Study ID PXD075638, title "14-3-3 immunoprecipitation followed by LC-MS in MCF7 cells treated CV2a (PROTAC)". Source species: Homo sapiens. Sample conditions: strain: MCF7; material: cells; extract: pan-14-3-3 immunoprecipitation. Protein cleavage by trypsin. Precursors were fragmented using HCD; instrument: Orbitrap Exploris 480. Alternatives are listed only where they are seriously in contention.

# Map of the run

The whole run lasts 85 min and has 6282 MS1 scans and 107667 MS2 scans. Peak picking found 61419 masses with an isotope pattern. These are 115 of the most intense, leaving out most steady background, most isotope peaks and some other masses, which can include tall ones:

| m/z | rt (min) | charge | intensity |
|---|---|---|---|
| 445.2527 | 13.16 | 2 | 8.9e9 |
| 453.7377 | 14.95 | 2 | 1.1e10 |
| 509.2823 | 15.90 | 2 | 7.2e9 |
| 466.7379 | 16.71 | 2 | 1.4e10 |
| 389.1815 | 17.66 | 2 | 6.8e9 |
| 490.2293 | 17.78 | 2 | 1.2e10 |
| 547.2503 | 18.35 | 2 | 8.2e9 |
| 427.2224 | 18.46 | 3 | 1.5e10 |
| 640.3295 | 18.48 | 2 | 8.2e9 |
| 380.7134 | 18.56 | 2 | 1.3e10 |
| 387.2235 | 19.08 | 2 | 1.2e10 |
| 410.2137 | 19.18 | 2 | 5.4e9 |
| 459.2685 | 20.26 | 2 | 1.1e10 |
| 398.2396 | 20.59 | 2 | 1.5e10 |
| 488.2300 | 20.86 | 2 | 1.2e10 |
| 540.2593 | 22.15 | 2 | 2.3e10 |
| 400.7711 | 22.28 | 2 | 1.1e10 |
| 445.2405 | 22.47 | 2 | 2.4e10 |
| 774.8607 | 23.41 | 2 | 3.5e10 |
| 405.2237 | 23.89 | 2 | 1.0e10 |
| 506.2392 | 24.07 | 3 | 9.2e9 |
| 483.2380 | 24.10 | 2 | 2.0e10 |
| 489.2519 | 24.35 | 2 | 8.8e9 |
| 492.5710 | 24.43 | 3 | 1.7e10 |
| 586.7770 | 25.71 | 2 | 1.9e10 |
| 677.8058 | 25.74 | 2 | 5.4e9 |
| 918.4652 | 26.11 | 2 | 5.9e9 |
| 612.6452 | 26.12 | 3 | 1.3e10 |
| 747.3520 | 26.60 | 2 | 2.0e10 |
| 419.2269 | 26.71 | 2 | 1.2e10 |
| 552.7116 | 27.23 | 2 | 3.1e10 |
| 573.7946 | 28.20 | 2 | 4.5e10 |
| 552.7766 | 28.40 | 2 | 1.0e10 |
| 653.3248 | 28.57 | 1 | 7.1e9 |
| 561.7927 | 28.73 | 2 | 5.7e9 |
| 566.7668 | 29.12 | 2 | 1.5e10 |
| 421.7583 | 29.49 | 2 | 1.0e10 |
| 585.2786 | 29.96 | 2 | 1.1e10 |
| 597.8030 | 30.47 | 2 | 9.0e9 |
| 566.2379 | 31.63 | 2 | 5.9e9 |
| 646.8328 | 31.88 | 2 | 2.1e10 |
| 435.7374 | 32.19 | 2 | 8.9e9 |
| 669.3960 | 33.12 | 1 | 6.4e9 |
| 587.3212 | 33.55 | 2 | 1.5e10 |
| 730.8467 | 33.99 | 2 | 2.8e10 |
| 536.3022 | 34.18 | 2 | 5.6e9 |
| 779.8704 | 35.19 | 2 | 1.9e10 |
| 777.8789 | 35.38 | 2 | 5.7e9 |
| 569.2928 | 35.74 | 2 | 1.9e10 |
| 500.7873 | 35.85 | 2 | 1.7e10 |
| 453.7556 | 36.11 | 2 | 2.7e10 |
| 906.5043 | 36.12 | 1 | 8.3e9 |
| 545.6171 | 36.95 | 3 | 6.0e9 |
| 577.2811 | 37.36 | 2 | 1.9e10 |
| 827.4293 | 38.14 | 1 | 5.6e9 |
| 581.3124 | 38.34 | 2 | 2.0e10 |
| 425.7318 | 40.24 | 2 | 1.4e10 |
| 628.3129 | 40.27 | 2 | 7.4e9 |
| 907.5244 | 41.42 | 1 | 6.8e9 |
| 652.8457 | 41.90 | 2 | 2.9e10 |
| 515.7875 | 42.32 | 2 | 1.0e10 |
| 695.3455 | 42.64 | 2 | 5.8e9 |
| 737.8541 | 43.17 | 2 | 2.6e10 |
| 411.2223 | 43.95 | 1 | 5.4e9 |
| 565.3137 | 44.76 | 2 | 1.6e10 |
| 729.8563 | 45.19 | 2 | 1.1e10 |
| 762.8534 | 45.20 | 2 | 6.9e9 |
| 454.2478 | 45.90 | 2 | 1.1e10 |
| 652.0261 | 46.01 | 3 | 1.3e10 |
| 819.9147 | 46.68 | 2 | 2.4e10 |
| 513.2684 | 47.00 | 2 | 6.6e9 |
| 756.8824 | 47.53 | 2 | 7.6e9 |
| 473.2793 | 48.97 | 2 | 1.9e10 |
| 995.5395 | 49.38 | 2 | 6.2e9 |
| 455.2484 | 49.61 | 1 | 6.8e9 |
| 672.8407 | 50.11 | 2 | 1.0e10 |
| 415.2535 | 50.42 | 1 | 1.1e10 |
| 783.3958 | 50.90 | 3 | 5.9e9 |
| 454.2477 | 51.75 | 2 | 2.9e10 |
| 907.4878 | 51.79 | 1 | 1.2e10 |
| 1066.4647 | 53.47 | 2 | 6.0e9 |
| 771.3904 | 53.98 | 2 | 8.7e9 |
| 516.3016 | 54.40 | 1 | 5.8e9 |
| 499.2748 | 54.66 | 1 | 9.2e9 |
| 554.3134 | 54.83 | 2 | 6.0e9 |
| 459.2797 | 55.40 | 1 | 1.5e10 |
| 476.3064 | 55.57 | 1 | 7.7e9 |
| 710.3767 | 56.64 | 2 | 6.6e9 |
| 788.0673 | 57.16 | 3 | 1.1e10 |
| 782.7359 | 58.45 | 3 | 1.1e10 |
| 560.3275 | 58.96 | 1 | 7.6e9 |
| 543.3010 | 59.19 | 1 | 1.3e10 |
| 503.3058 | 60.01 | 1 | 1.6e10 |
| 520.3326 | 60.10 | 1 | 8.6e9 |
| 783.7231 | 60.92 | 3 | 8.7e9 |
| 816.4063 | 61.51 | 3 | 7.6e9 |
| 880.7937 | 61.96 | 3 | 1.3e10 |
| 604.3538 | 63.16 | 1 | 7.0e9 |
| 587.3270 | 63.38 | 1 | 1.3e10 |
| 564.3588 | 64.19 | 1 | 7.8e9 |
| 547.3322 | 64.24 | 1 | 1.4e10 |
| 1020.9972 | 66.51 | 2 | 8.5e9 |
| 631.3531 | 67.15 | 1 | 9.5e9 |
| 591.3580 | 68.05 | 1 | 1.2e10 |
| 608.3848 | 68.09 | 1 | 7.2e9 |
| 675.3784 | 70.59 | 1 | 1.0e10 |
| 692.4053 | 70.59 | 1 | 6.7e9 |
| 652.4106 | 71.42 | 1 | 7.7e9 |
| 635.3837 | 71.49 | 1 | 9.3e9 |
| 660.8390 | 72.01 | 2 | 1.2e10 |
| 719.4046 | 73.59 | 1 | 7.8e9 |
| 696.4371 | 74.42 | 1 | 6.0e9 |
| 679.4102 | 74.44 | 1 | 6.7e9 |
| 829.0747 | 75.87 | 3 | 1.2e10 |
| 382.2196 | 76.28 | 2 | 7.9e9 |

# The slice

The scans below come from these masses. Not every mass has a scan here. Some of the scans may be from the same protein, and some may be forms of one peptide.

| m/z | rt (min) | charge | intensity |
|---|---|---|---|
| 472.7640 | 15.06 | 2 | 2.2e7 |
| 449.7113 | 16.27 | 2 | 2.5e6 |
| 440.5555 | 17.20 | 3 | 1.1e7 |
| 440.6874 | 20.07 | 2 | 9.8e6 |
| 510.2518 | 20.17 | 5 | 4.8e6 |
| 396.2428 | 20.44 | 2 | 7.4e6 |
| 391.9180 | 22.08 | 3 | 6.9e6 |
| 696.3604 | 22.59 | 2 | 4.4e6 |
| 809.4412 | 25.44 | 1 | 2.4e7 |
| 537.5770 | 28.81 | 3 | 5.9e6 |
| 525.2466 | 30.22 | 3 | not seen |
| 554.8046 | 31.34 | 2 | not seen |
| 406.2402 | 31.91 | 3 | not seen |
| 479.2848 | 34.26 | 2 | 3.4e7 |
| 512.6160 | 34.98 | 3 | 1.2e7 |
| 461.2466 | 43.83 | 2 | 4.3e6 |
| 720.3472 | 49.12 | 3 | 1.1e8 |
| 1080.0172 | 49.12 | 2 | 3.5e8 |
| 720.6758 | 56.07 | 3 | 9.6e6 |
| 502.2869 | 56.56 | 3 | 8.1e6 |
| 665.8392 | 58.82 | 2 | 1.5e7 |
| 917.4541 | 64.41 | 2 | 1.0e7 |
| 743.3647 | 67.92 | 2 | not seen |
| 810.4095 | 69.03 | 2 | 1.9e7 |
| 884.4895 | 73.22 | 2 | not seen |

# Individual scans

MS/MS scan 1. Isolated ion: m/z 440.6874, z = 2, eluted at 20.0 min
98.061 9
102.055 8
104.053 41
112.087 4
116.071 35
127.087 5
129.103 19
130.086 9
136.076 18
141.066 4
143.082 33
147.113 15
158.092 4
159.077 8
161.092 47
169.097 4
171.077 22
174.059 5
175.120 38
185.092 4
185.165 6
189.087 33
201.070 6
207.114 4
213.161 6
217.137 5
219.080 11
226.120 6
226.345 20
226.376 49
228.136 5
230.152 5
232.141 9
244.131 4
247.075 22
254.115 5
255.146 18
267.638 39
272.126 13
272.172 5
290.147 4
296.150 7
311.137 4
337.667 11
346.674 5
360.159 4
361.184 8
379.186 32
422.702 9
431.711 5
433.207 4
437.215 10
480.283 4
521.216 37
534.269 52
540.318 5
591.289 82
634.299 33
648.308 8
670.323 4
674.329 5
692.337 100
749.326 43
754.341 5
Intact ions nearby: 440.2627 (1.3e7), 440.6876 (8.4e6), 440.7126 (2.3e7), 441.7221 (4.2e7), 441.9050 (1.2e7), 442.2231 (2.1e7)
Assignments: 175.120 -> y1 +R, 232.141 -> y2 +G, 361.184 -> y3 +E, 521.216 -> y4 +C(cam), 634.299 -> y5 +I, 749.326 -> y6 +D, 247.075 -> b2 +MD, 360.159 -> b3 +I, 158.092 -> y1-NH3, 219.080 -> a2, 102.055 -> imm. E, 104.053 -> imm. M, 112.087 -> imm. R-NH3
Peptide: MDIC(cam)EGR (confident)
From: Tyrosine-protein phosphatase non-receptor type 3 (PTPN3, P26045)

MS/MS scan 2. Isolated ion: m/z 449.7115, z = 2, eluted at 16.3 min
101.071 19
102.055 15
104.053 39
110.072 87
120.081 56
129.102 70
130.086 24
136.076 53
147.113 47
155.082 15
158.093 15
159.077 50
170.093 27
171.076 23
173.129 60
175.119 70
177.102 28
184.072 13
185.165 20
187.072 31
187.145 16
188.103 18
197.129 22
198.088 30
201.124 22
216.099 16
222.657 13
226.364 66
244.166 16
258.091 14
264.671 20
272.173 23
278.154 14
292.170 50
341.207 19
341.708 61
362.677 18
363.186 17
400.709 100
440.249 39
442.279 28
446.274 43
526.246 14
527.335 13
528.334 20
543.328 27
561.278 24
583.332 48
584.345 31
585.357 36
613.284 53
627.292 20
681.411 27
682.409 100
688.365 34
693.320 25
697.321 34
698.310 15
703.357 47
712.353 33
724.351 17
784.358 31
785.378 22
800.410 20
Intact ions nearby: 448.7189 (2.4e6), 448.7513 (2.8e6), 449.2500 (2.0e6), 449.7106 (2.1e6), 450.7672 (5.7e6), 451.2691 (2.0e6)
Assignments: 147.113 -> y1 +K, 363.186 -> y3 +TD, 613.284 -> y5 +SY, 712.353 -> y6 +V, 187.072 -> b2 +DA, 129.102 -> y1-H2O, 130.086 -> y1-NH3, 159.077 -> a2, 136.076 -> imm. Y
Peptide: DAVSYTDK (confident)
From: Intermembrane lipid transfer protein VPS13D (VPS13D, Q5THJ4)

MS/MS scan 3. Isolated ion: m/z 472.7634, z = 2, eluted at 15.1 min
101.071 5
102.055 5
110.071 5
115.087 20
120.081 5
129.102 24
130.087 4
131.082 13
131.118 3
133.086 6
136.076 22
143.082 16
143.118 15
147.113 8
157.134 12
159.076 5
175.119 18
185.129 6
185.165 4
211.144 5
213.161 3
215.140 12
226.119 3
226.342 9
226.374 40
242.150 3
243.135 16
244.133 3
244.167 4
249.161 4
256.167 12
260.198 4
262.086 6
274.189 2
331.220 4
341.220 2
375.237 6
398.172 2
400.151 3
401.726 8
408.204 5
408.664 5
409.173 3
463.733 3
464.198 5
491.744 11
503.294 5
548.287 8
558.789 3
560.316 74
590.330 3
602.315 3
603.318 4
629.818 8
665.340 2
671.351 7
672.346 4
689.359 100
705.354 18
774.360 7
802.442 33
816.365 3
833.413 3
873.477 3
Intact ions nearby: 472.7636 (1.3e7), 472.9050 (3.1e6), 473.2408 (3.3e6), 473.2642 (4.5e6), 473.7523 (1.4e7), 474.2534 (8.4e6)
Assignments: 175.119 -> y1 +R, 274.189 -> y2 +V, 375.237 -> y3 +T, 503.294 -> y4 +Q, 560.316 -> y5 +G, 689.359 -> y6 +E, 802.442 -> y7 +I, 401.726 -> y7^2, 873.477 -> y8 +A, 143.082 -> b2 +AA, 256.167 -> b3 +I, 671.351 -> y6-H2O, 115.087 -> a2, 157.134 -> internal AI-CO, 185.129 -> internal AI, 215.140 -> internal IE-CO, 243.135 -> internal IE, 101.071 -> imm. Q, 102.055 -> imm. E
Peptide: AAIEGQTVR (confident)
From: Intermembrane lipid transfer protein VPS13D (VPS13D, Q5THJ4)

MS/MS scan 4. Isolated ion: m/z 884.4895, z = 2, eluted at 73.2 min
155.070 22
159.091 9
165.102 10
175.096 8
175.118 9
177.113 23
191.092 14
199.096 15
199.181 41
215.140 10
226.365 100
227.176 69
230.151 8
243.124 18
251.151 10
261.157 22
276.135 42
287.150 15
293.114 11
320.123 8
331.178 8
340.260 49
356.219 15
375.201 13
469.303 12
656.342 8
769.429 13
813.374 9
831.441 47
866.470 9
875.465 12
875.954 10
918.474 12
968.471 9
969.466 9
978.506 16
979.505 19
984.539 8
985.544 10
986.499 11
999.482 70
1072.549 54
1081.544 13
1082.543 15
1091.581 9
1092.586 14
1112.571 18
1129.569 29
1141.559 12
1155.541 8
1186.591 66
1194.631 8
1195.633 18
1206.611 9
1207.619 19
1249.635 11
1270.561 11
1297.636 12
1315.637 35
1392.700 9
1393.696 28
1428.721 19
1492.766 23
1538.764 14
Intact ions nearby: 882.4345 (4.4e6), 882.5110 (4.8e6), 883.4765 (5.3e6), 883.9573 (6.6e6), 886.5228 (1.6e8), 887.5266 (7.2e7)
Assignments: 261.157 -> y3 +GGK, 831.441 -> y8, 918.474 -> y9 +S, 1072.549 -> y11 +PG, 1129.569 -> y12 +G, 1186.591 -> y13 +G, 1315.637 -> y14 +E, 1428.721 -> y15 +L, 227.176 -> b2 +LL, 340.260 -> b3 +L, 1297.636 -> y14-H2O, 199.181 -> a2, 356.219 -> internal LLE, 469.303 -> internal LLLE
Peptide: LLLLEGGPGSPSC(cam)LLGGK (confident)
From: Isoform 5 of Probable E3 ubiquitin-protein ligase HECTD4 (HECTD4, Q9Y4D8-5)

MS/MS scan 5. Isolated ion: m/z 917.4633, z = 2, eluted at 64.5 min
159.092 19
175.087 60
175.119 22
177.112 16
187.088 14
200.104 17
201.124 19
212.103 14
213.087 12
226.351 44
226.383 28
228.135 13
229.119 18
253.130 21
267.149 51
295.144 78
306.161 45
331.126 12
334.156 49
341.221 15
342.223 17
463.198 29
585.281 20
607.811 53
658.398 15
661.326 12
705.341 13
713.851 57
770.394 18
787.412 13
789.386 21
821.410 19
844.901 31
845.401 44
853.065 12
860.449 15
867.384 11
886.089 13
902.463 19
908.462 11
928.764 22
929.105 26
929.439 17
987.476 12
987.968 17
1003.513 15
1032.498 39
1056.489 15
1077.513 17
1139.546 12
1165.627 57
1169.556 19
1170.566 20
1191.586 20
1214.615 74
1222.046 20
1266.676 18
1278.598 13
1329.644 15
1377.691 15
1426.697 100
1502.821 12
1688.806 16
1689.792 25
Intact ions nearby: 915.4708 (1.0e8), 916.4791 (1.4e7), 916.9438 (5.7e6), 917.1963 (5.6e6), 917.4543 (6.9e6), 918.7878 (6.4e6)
Assignments: 175.119 -> y1 +R, 661.326 -> y5, 789.386 -> y6 +Q, 902.463 -> y7 +L, 1003.513 -> y8 +T, 1214.615 -> y10 +PN, 607.811 -> y10^2, 1329.644 -> y11 +D, 1426.697 -> y12 +P, 713.851 -> y12^2, 770.394 -> y13^2 +I, 295.144 -> b2 +FF, 705.341 -> y12-NH3^2, 267.149 -> a2, 908.462 -> prec-H2O^2
Peptide: FFIPDPNTLQQEQTR (confident)
From: Tyrosine-protein phosphatase non-receptor type 3 (PTPN3, P26045)

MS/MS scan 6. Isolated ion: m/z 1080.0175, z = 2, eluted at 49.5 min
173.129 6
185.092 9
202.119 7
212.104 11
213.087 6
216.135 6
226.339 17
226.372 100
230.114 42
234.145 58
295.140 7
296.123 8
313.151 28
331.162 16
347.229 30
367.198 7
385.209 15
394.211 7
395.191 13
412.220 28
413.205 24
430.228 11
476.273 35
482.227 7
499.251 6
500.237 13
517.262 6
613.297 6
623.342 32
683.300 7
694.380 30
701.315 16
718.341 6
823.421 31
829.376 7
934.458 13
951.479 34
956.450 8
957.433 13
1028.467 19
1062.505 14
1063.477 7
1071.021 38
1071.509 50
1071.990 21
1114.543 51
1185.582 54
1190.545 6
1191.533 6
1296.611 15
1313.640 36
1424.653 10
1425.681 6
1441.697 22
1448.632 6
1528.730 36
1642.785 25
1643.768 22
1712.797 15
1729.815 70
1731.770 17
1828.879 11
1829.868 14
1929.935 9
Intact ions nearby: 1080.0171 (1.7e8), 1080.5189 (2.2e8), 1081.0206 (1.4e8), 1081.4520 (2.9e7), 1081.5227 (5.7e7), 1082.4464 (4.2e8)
Assignments: 234.145 -> y2 +SK, 347.229 -> y3 +I, 476.273 -> y4 +E, 623.342 -> y5 +F, 694.380 -> y6 +A, 823.421 -> y7 +E, 951.479 -> y8 +Q, 1114.543 -> y9 +Y, 1185.582 -> y10 +A, 1313.640 -> y11 +Q, 1441.697 -> y12 +Q, 1528.730 -> y13 +S, 1642.785 -> y14 +N, 1729.815 -> y15 +S, 1828.879 -> y16 +V, 1929.935 -> y17 +T, 230.114 -> b2 +QT, 331.162 -> b3 +T, 430.228 -> b4 +V, 517.262 -> b5 +S, 718.341 -> b7 +NS, 216.135 -> y2-H2O, 934.458 -> y8-NH3, 1296.611 -> y11-NH3, 1712.797 -> y15-NH3, 212.104 -> b2-H2O, 213.087 -> b2-NH3, 313.151 -> b3-H2O, 412.220 -> b4-H2O, 413.205 -> b4-NH3, 499.251 -> b5-H2O, 500.237 -> b5-NH3, 613.297 -> b6-H2O, 701.315 -> b7-NH3, 829.376 -> b8-NH3, 956.450 -> b9-H2O, 957.433 -> b9-NH3, 1028.467 -> b10-NH3, 1190.545 -> b11-H2O, 1191.533 -> b11-NH3, 1448.632 -> b13-NH3, 202.119 -> a2, 1071.021 -> prec-H2O^2, 1071.509 -> prec-NH3^2, 1829.868 -> y16 isotope
Peptide: QTTVSNSQQAYQEAFEISK (confident)
From: 14-3-3 protein beta/alpha (YWHAB, P31946)

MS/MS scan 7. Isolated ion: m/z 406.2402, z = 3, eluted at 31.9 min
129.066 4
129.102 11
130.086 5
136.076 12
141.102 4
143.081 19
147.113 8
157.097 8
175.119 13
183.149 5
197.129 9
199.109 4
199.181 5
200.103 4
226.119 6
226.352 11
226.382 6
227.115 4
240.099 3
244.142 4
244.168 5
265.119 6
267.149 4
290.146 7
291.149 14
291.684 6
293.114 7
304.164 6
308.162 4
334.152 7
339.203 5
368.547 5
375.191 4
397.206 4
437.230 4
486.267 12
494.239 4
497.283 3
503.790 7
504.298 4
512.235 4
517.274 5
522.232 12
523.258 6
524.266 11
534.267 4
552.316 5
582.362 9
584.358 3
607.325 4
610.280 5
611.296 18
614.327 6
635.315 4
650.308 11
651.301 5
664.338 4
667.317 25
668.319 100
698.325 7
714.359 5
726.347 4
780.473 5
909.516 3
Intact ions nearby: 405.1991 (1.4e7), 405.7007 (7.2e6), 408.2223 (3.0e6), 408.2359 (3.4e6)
Assignments: 147.113 -> y1 +K, 497.283 -> y4 +HNV, 780.473 -> y7 +GIL, 909.516 -> y8 +E, 503.790 -> y9^2 +P, 552.316 -> y10^2 +P, 368.547 -> y10^3, 486.267 -> b9^2, 129.102 -> y1-H2O, 130.086 -> y1-NH3, 183.149 -> a2
Peptide: LPPEGILHNVK (probable)
From: Intermembrane lipid transfer protein VPS13D (VPS13D, Q5THJ4)

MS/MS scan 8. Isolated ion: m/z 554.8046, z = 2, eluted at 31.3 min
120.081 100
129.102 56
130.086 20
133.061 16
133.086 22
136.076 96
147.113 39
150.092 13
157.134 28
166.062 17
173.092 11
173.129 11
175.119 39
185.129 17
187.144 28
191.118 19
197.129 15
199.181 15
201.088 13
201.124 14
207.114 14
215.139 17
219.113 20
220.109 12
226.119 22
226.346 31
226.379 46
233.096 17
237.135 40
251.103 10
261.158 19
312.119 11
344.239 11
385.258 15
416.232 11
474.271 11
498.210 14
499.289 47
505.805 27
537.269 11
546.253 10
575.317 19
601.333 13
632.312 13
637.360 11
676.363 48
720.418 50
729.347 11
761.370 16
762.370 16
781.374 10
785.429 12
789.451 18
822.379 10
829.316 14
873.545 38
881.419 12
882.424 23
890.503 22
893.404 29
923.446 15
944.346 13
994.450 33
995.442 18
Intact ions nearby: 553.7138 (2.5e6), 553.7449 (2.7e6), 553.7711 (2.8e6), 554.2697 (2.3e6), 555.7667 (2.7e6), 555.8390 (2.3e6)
Assignments: 175.119 -> y1 +R, 474.271 -> y4 +TPT, 575.317 -> y5 +T, 676.363 -> y6 +T, 789.451 -> y7 +L, 890.503 -> y8 +T, 219.113 -> b2 +FA, 191.118 -> a2, 120.081 -> imm. F
Peptide: FATLTTTPTR (confident)
From: Intermembrane lipid transfer protein VPS13D (VPS13D, Q5THJ4)

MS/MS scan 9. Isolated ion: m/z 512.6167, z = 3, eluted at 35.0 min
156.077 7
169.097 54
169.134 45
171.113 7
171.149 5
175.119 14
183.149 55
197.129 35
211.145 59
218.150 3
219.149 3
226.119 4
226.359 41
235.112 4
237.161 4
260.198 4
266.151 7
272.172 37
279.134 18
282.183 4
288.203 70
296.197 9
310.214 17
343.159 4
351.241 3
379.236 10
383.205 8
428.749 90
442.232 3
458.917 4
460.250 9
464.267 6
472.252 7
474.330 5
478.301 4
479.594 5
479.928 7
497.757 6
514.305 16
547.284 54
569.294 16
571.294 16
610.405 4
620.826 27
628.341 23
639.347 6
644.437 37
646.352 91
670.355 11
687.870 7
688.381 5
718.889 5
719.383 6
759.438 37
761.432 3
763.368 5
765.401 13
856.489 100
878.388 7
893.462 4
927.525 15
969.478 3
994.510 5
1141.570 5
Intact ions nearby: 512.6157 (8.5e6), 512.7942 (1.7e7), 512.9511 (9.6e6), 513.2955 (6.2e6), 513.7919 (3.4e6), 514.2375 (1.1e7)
Assignments: 175.119 -> y1 +R, 272.172 -> y2 +P, 472.252 -> y4 +AE, 628.341 -> y6 +GV, 765.401 -> y7 +H, 383.205 -> y7^2, 893.462 -> y8 +Q, 994.510 -> y9 +T, 497.757 -> y9^2, 1141.570 -> y10 +F, 571.294 -> y10^2, 620.826 -> y11^2 +V, 670.355 -> y12^2 +V, 718.889 -> y13^2 +P, 479.594 -> y13^3, 197.129 -> b2 +VP, 296.197 -> b3 +V, 169.134 -> a2, 479.928 -> y13^3 isotope
Peptide: VPVVFTQHGVAEPR (confident)
From: Intermembrane lipid transfer protein VPS13D (VPS13D, Q5THJ4)

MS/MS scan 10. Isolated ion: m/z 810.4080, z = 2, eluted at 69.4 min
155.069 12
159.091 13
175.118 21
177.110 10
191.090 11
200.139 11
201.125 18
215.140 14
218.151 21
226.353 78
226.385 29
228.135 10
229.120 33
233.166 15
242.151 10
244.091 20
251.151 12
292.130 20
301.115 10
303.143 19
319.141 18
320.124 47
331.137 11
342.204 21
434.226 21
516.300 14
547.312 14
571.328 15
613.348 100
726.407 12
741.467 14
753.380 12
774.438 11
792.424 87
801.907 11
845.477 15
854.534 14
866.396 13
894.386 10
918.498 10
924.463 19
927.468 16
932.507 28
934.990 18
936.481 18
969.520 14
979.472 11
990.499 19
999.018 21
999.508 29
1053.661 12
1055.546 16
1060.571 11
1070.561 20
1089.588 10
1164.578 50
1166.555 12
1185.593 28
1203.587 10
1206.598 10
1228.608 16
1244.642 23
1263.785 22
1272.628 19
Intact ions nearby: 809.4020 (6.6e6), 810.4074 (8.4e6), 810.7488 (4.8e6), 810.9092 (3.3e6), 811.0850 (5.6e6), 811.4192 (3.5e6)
Assignments: 175.118 -> y1 +R, 516.300 -> y4 +PPF, 613.348 -> y5 +P, 969.520 -> y8 +DQL, 1070.561 -> y9 +T, 1185.593 -> y10 +D, 1272.628 -> y11 +S, 201.125 -> b2 +IS, 894.386 -> b8, 866.396 -> a8
Peptide: ISFSDTDQLPPPFR (confident)
From: Intermembrane lipid transfer protein VPS13D (VPS13D, Q5THJ4)

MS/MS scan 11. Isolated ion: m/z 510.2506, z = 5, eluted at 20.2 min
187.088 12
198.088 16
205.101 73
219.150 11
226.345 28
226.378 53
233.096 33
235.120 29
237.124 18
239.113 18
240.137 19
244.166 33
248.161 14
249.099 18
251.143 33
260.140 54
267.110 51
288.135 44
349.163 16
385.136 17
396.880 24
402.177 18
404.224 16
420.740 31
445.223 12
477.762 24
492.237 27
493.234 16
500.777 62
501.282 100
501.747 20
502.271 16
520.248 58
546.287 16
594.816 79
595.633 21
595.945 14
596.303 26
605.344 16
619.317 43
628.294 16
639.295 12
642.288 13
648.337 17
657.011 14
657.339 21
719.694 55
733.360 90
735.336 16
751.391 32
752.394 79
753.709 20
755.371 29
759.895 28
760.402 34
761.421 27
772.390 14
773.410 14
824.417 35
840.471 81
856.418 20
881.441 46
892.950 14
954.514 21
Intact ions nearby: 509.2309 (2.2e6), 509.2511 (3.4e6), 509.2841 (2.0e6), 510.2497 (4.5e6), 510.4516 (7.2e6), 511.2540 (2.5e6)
Assignments: 404.224 -> y4, 501.282 -> y5 +P, 251.143 -> y5^2, 840.471 -> y8 +PNK, 420.740 -> y8^2, 954.514 -> y9 +N, 477.762 -> y9^2, 546.287 -> y10^2 +H, 594.816 -> y11^2 +P, 396.880 -> y11^3, 759.895 -> y15^2, 824.417 -> y16^2 +E, 892.950 -> y17^2 +H, 595.633 -> y17^3, 619.317 -> y18^3 +A, 657.011 -> y19^3 +L, 719.694 -> y21^3 +GM, 772.390 -> y23^3 +GT, 233.096 -> b2 +MT, 205.101 -> a2, 349.163 -> internal PHN, 657.339 -> y19^3 isotope, 760.402 -> y15^2 isotope
Peptide: MTGTGMLAHEGSSVPHNPNKPSAAR (confident)
From: Intermembrane lipid transfer protein VPS13D (VPS13D, Q5THJ4)

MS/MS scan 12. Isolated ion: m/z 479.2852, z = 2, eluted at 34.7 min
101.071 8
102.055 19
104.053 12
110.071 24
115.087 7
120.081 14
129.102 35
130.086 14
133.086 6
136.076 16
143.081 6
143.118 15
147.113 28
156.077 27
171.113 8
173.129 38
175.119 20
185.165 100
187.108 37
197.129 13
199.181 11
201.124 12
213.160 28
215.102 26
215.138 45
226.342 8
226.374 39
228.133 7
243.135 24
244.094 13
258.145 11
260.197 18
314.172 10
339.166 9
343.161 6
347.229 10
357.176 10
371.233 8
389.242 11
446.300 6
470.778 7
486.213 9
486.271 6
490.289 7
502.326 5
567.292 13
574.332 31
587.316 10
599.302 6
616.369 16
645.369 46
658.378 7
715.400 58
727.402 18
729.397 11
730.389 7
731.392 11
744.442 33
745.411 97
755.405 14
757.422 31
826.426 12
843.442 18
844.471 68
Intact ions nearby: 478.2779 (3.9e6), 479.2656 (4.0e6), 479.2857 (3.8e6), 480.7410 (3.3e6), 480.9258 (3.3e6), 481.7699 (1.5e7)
Assignments: 147.113 -> y1 +K, 260.197 -> y2 +L, 389.242 -> y3 +E, 502.326 -> y4 +I, 616.369 -> y5 +N, 745.411 -> y6 +E, 844.471 -> y7 +V, 213.160 -> b2 +IV, 129.102 -> y1-H2O, 130.086 -> y1-NH3, 371.233 -> y3-H2O, 727.402 -> y6-H2O, 185.165 -> a2, 470.778 -> prec-NH3^2, 339.166 -> internal ENI-H2O, 343.161 -> internal VEN, 357.176 -> internal ENI, 102.055 -> imm. E
Peptide: IVENIELK (confident)
From: Intermembrane lipid transfer protein VPS13D (VPS13D, Q5THJ4)
Probable second peptide in the scan: LEGPDVSLK (2+), giving 243.135 -> b2, 347.229 -> y3, 446.300 -> y4, 658.378 -> y6, 715.400 -> y7

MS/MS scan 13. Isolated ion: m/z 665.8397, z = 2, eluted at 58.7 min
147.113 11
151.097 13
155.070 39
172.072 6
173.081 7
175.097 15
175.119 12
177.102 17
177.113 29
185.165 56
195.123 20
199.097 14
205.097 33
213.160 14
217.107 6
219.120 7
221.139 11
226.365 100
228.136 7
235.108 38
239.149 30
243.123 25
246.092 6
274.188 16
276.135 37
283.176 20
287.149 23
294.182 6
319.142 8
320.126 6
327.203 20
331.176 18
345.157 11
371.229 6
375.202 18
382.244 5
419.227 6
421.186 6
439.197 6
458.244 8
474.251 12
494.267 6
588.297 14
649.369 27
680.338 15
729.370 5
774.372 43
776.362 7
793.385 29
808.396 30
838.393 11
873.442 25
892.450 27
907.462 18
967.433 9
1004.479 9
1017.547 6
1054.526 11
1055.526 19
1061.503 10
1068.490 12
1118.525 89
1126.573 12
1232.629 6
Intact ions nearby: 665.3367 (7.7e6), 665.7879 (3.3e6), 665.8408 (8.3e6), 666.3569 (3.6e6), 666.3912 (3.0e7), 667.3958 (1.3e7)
Assignments: 175.119 -> y1 +R, 474.251 -> y4 +PAM, 588.297 -> y5 +N, 774.372 -> y6 +W, 873.442 -> y7 +V, 1004.479 -> y8 +M, 1061.503 -> y9 +G, 1118.525 -> y10 +G, 213.160 -> b2 +VI, 327.203 -> b4 +GG, 458.244 -> b5 +M, 185.165 -> a2, 228.136 -> internal IGG, 246.092 -> internal GGM, 345.157 -> internal GGMV
Peptide: VIGGMVWNPAMR (confident)
From: Tyrosine-protein phosphatase non-receptor type 3 (PTPN3, P26045)
Probable second peptide in the scan: GFAFVQYVNER (2+), giving 205.097 -> b2, 276.135 -> b3, 680.338 -> y5, 808.396 -> y6, 907.462 -> y7, 1054.526 -> y8

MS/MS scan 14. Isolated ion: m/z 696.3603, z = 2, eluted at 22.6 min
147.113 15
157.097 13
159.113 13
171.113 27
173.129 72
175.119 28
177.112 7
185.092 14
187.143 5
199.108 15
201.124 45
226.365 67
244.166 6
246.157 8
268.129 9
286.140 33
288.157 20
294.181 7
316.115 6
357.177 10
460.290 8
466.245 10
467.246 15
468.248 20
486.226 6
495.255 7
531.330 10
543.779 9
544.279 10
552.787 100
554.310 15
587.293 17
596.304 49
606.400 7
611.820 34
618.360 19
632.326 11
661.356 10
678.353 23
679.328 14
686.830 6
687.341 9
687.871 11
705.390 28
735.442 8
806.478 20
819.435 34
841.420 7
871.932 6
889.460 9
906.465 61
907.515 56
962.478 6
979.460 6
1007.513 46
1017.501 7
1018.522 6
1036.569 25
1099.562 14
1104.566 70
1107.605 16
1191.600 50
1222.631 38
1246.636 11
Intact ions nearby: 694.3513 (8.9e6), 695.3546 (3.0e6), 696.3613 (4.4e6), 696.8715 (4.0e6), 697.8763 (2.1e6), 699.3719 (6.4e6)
Assignments: 175.119 -> y1 +R, 246.157 -> y2 +A, 460.290 -> y4 +TI, 531.330 -> y5 +A, 618.360 -> y6 +S, 705.390 -> y7 +S, 819.435 -> y8 +N, 906.465 -> y9 +S, 1007.513 -> y10 +T, 1104.566 -> y11 +P, 552.787 -> y11^2, 1191.600 -> y12 +S, 596.304 -> y12^2, 201.124 -> b2 +SI, 288.157 -> b3 +S, 495.255 -> y10-H2O^2, 543.779 -> y11-H2O^2, 544.279 -> y11-NH3^2, 587.293 -> y12-H2O^2, 468.248 -> b5-H2O, 173.129 -> a2, 157.097 -> internal SP-CO, 171.113 -> internal PT-CO, 185.092 -> internal SP, 199.108 -> internal PT, 268.129 -> internal SPT-H2O, 286.140 -> internal SPT
Peptide: SISPTSNSSATIAR (confident)
From: Double-stranded RNA-binding protein Staufen homolog 2 (STAU2, Q9NUL3)

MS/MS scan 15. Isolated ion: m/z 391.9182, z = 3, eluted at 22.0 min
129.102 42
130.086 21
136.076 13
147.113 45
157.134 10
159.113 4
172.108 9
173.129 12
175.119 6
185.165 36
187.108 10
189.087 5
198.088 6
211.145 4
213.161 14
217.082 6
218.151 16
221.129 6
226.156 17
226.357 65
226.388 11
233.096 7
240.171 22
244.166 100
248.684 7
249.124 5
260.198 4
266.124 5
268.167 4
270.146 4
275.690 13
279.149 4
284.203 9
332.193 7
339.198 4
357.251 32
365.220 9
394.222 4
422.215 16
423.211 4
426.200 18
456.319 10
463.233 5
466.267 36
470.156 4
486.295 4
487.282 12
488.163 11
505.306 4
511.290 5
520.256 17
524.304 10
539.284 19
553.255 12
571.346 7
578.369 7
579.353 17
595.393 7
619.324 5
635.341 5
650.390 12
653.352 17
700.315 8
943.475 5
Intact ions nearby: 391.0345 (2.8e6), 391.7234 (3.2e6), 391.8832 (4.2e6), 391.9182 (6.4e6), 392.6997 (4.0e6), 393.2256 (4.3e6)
Assignments: 147.113 -> y1 +K, 218.151 -> y2 +A, 365.220 -> y3 +F, 466.267 -> y4 +T, 579.353 -> y5 +I, 650.390 -> y6 +A, 129.102 -> b2^2 +KK, 595.393 -> b6, 130.086 -> y1-NH3, 240.171 -> b2-NH3, 578.369 -> b6-NH3, 268.167 -> internal PGL
Peptide: KKPGLAITFAK (confident)
From: Tyrosine-protein phosphatase non-receptor type 3 (PTPN3, P26045)

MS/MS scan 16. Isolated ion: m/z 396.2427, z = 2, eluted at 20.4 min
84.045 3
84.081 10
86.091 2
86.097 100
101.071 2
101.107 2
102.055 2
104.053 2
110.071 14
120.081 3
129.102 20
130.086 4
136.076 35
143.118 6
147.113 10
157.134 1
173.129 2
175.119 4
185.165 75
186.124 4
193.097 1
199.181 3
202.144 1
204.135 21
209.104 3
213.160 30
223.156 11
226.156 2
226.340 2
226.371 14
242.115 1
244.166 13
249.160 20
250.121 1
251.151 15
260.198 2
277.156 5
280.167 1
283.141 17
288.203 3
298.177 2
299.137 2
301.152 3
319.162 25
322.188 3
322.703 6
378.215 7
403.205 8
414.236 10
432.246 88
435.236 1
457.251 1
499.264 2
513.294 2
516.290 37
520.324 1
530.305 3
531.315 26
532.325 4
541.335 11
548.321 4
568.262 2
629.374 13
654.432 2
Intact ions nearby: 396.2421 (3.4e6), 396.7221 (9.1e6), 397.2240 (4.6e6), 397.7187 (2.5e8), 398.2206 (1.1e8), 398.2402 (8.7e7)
Assignments: 147.113 -> y1 +K, 244.166 -> y2 +P, 541.335 -> y5 +PSL, 251.151 -> b2 +HL, 435.236 -> b4 +PS, 548.321 -> b5 +L, 129.102 -> y1-H2O, 130.086 -> y1-NH3, 226.156 -> y2-H2O, 530.305 -> b5-H2O, 223.156 -> a2, 520.324 -> a5, 280.167 -> internal LPS-H2O, 298.177 -> internal LPS, 84.081 -> imm. K-NH3, 86.097 -> imm. L/I, 101.107 -> imm. K, 110.071 -> imm. H
Peptide: HLPSLPK (confident)
From: Sorting nexin-24 (SNX24, Q9Y343)

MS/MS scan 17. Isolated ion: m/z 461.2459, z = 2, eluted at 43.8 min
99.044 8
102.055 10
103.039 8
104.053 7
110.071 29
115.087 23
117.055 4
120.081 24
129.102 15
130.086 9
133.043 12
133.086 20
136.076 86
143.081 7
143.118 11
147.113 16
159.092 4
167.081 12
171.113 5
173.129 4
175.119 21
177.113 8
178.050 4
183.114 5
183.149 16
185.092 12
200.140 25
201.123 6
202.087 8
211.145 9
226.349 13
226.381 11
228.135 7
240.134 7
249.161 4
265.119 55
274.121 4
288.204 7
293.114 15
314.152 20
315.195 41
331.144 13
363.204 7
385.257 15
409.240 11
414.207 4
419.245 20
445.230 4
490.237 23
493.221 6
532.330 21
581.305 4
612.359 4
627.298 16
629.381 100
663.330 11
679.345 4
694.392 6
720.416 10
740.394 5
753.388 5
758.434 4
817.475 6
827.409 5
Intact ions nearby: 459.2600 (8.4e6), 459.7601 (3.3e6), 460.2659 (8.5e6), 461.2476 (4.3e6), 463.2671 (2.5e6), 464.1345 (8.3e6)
Assignments: 175.119 -> y1 +R, 288.204 -> y2 +L, 419.245 -> y3 +M, 532.330 -> y4 +L, 629.381 -> y5 +P, 315.195 -> y5^2, 293.114 -> b2 +YE, 612.359 -> y5-NH3, 265.119 -> a2, 183.149 -> internal PL-CO, 211.145 -> internal PL, 102.055 -> imm. E, 104.053 -> imm. M, 136.076 -> imm. Y
Peptide: YEPLMLR (confident)
From: Intermembrane lipid transfer protein VPS13D (VPS13D, Q5THJ4)

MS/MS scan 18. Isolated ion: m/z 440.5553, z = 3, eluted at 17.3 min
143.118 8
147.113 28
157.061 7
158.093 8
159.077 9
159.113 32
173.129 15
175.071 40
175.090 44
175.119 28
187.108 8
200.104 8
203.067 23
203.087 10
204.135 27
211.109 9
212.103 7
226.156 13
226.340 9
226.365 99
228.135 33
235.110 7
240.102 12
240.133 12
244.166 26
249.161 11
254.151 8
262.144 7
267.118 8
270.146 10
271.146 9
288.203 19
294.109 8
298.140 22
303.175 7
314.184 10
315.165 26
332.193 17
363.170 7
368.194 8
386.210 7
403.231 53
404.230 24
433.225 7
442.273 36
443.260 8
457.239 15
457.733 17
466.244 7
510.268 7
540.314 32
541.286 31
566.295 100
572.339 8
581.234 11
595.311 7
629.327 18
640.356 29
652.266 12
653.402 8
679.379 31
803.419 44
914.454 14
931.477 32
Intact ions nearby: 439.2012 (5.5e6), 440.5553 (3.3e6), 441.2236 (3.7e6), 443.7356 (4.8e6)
Assignments: 175.119 -> y1 +R, 303.175 -> y2 +Q, 404.230 -> y3 +T, 541.286 -> y4 +H, 271.146 -> y4^2, 640.356 -> y5 +V, 803.419 -> y6 +Y, 931.477 -> y7 +Q, 466.244 -> y7^2, 203.087 -> b2 +MA, 158.093 -> y1-NH3, 386.210 -> y3-H2O, 262.144 -> y4-H2O^2, 914.454 -> y7-NH3, 457.239 -> y7-H2O^2, 457.733 -> y7-NH3^2, 175.090 -> a2, 315.165 -> internal SVQ
Peptide: MASVQYVHTQR (confident)
From: Intermembrane lipid transfer protein VPS13D (VPS13D, Q5THJ4)

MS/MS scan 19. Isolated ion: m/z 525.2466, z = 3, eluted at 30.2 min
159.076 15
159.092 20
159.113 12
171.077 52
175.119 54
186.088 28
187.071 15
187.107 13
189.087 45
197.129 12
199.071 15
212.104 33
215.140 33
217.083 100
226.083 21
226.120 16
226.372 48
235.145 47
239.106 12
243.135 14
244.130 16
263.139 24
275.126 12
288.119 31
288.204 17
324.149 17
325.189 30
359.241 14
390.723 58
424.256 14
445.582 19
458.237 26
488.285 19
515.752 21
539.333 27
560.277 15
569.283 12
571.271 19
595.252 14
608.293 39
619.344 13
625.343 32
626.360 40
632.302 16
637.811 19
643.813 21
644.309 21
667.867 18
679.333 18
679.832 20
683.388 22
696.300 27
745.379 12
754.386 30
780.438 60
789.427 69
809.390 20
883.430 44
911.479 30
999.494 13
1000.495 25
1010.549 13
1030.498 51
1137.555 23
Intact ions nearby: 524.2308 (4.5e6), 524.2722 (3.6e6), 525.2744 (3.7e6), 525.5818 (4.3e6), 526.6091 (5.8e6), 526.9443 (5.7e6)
Assignments: 175.119 -> y1 +R, 359.241 -> y3 +LA, 488.285 -> y4 +E, 625.343 -> y5 +H, 754.386 -> y6 +E, 883.430 -> y7 +E, 1030.498 -> y8 +F, 515.752 -> y8^2, 608.293 -> y10^2 +GQ, 643.813 -> y11^2 +A, 679.333 -> y12^2 +A, 217.083 -> b2 +TD, 288.119 -> b3 +A, 571.271 -> y9-NH3^2, 199.071 -> b2-H2O, 189.087 -> a2, 644.309 -> y11^2 isotope, 679.832 -> y12^2 isotope
Peptide: TDAAGQFEEHELAR (confident)
From: Intermembrane lipid transfer protein VPS13D (VPS13D, Q5THJ4)

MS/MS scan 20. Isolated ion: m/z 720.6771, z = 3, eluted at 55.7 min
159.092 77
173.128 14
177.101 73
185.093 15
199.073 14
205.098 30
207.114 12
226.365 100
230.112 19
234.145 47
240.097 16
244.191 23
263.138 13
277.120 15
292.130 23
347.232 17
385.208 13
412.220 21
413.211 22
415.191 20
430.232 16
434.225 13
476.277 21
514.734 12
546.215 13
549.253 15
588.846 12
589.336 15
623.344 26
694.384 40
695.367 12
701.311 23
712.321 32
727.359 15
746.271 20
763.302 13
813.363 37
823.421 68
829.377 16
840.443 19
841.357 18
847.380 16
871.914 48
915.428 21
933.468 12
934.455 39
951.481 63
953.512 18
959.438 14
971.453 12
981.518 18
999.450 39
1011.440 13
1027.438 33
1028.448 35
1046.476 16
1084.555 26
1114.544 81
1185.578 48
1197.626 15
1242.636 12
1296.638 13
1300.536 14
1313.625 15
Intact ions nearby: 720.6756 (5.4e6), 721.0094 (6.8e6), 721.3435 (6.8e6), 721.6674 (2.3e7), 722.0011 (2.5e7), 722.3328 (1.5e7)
Relative to scan 6, this peptide measures about 0.99 Da heavier. Recurring here: that scan's y4, y5, y6, y7, y8, y9, y10 and y11.
Assignments: 234.145 -> y2 +SK, 347.232 -> y3 +I, 476.277 -> y4 +E, 623.344 -> y5 +F, 694.384 -> y6 +A, 823.421 -> y7 +E, 412.220 -> y7^2, 951.481 -> y8 +Q, 1114.544 -> y9 +Y, 1185.578 -> y10 +A, 1313.625 -> y11 +Q, 915.428 -> y16^2, 230.112 -> b2 +QT, 430.232 -> b4 +TV, 847.380 -> b8, 1046.476 -> b10 +QA, 933.468 -> y8-H2O, 934.455 -> y8-NH3, 549.253 -> y9-NH3^2, 813.363 -> y14-H2O^2, 701.311 -> b7-H2O, 829.377 -> b8-H2O, 1028.448 -> b10-H2O, 277.120 -> internal FE, 292.130 -> internal YQ
Peptide: QTTVSN(deam)SQQAYQEAFEISK (likely); else QTTVSNSQ(deam)QAYQEAFEISK (unlikely)
The doubt is over which residue is modified.
From: 14-3-3 protein beta/alpha (YWHAB, P31946)

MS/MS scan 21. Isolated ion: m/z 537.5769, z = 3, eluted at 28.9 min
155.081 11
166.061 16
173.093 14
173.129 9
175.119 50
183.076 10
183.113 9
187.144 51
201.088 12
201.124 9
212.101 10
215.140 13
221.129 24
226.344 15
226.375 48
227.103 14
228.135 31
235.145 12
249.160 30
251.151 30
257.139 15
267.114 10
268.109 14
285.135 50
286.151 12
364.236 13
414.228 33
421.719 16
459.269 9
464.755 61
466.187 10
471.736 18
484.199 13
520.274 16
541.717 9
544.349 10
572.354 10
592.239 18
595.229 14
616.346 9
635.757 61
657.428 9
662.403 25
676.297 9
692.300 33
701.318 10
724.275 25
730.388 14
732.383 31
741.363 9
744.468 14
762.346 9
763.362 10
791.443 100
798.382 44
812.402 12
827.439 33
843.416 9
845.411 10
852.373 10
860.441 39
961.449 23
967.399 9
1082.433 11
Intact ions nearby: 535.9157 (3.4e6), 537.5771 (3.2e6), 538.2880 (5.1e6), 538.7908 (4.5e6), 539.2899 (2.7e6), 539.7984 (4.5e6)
Assignments: 175.119 -> y1 +R, 466.187 -> y3 +MC(cam), 595.229 -> y4 +E, 724.275 -> y5 +E, 852.373 -> y6 +K, 967.399 -> y7 +D, 484.199 -> y7^2, 1082.433 -> y8 +D, 541.717 -> y8^2, 592.239 -> y9^2 +T, 635.757 -> y10^2 +S, 692.300 -> y11^2 +L, 228.135 -> b3 +GGL
Peptide: GGLLSTDDKEEMC(cam)R (confident)
From: Intermembrane lipid transfer protein VPS13D (VPS13D, Q5THJ4)

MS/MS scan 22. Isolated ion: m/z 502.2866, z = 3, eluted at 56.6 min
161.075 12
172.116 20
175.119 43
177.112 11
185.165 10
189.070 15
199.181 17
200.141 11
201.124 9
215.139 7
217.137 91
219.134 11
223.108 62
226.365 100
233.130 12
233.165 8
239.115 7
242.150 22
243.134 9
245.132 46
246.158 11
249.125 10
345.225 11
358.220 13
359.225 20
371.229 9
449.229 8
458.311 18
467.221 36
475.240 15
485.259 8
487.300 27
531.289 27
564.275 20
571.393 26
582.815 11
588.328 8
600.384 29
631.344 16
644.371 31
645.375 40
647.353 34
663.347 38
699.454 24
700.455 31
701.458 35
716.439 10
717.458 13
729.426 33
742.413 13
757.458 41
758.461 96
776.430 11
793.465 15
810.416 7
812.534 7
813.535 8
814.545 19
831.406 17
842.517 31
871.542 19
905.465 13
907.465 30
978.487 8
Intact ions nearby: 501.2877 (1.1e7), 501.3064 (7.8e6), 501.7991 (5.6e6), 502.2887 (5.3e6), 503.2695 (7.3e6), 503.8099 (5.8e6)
Assignments: 175.119 -> y1 +R, 246.158 -> y2 +A, 487.300 -> y4 +QL, 600.384 -> y5 +L, 729.426 -> y6 +E, 842.517 -> y7 +L, 239.115 -> b2 +HT, 467.221 -> b4 +LD, 564.275 -> b5 +P, 663.347 -> b6 +V, 776.430 -> b7 +L, 905.465 -> b8 +E
Peptide: HTLDPVLELQLAR (confident)
From: Intermembrane lipid transfer protein VPS13D (VPS13D, Q5THJ4)
Probable second peptide in the scan: GMIQLIVAR (2+), giving 189.070 -> b2, 345.225 -> y3, 458.311 -> y4, 571.393 -> y5, 699.454 -> y6, 812.534 -> y7

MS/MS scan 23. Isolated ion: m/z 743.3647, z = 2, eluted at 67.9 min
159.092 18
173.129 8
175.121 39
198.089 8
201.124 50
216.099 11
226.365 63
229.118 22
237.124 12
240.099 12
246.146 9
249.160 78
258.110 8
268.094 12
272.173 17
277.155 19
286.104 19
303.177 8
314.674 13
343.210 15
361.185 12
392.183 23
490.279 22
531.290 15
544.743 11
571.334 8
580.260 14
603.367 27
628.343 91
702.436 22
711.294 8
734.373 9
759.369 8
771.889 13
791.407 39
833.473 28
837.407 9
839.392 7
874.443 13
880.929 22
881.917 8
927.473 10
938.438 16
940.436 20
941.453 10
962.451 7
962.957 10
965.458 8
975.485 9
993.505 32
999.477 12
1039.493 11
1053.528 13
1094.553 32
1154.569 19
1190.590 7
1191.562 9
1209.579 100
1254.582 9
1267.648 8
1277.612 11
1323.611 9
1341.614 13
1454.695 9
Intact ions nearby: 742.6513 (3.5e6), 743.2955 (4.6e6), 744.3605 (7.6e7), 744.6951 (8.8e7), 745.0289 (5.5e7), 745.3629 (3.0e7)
Assignments: 175.121 -> y1 +R, 272.173 -> y2 +P, 343.210 -> y3 +A, 490.279 -> y4 +F, 603.367 -> y5 +I, 702.436 -> y6 +V, 833.473 -> y7 +M, 993.505 -> y8 +C(cam), 1094.553 -> y9 +T, 1209.579 -> y10 +D, 277.155 -> b2 +YI, 392.183 -> b3 +D, 1191.562 -> y10-H2O, 249.160 -> a2
Peptide: YIDTC(cam)MVIFAPR (confident)
From: Intermembrane lipid transfer protein VPS13D (VPS13D, Q5THJ4)
Probable second peptide in the scan: DLYANTVLSGGTTM(ox)YPGIADR (3+), giving 229.118 -> b2, 361.185 -> y3, 531.290 -> y5, 628.343 -> y6, 791.407 -> y7, 938.438 -> y8, 1039.493 -> y9, 1254.582 -> y12, 1341.614 -> y13, 1454.695 -> y14

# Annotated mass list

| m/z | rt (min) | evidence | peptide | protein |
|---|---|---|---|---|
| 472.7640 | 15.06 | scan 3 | AAIEGQTVR | VPS13D |
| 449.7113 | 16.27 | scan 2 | DAVSYTDK | VPS13D |
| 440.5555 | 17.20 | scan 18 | MASVQYVHTQR | VPS13D |
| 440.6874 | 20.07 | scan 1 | MDIC(cam)EGR | PTPN3 |
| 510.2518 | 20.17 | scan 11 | MTGTGMLAHEGSSVPHNPNKPSAAR | VPS13D |
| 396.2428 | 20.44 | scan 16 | HLPSLPK | SNX24 |
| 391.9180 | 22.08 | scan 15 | KKPGLAITFAK | PTPN3 |
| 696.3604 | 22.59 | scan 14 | SISPTSNSSATIAR | STAU2 |
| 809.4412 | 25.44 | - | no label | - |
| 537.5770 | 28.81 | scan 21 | GGLLSTDDKEEMC(cam)R | VPS13D |
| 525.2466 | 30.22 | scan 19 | TDAAGQFEEHELAR | VPS13D |
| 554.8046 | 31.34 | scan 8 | FATLTTTPTR | VPS13D |
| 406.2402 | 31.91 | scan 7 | LPPEGILHNVK | VPS13D |
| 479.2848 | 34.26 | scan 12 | IVENIELK | VPS13D |
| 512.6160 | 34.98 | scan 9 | VPVVFTQHGVAEPR | VPS13D |
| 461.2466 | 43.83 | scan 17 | YEPLMLR | VPS13D |
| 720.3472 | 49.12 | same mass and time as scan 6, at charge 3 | QTTVSNSQQAYQEAFEISK | YWHAB |
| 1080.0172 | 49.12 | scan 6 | QTTVSNSQQAYQEAFEISK | YWHAB |
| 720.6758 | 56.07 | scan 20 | QTTVSN(deam)SQQAYQEAFEISK (site uncertain) | YWHAB |
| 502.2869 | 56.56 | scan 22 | HTLDPVLELQLAR | VPS13D |
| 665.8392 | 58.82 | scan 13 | VIGGMVWNPAMR | PTPN3 |
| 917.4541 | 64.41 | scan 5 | FFIPDPNTLQQEQTR | PTPN3 |
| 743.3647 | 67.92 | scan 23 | YIDTC(cam)MVIFAPR | VPS13D |
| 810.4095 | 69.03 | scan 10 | ISFSDTDQLPPPFR | VPS13D |
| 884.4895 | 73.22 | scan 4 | LLLLEGGPGSPSC(cam)LLGGK | HECTD4 |

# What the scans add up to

- Scans 1, 5, 13 and 15: 4 peptides of Tyrosine-protein phosphatase non-receptor type 3 (PTPN3, P26045). These scans cover residues 109-123, 132-138, 344-355 and 656-666 of its 913 residues.
- Scans 2, 3, 7, 8, 9, 10, 11, 12, 17, 18, 19, 21, 22 and 23: 14 peptides of Intermembrane lipid transfer protein VPS13D (VPS13D, Q5THJ4). These scans cover residues 144-151, 348-355, 362-375, 1846-1856, 1971-1981, 2005-2013, 2632-2644, 2902-2911, 3303-3316, 3391-3402, 3505-3518, 3525-3538, 3650-3674 and 3695-3701 of its 4388 residues.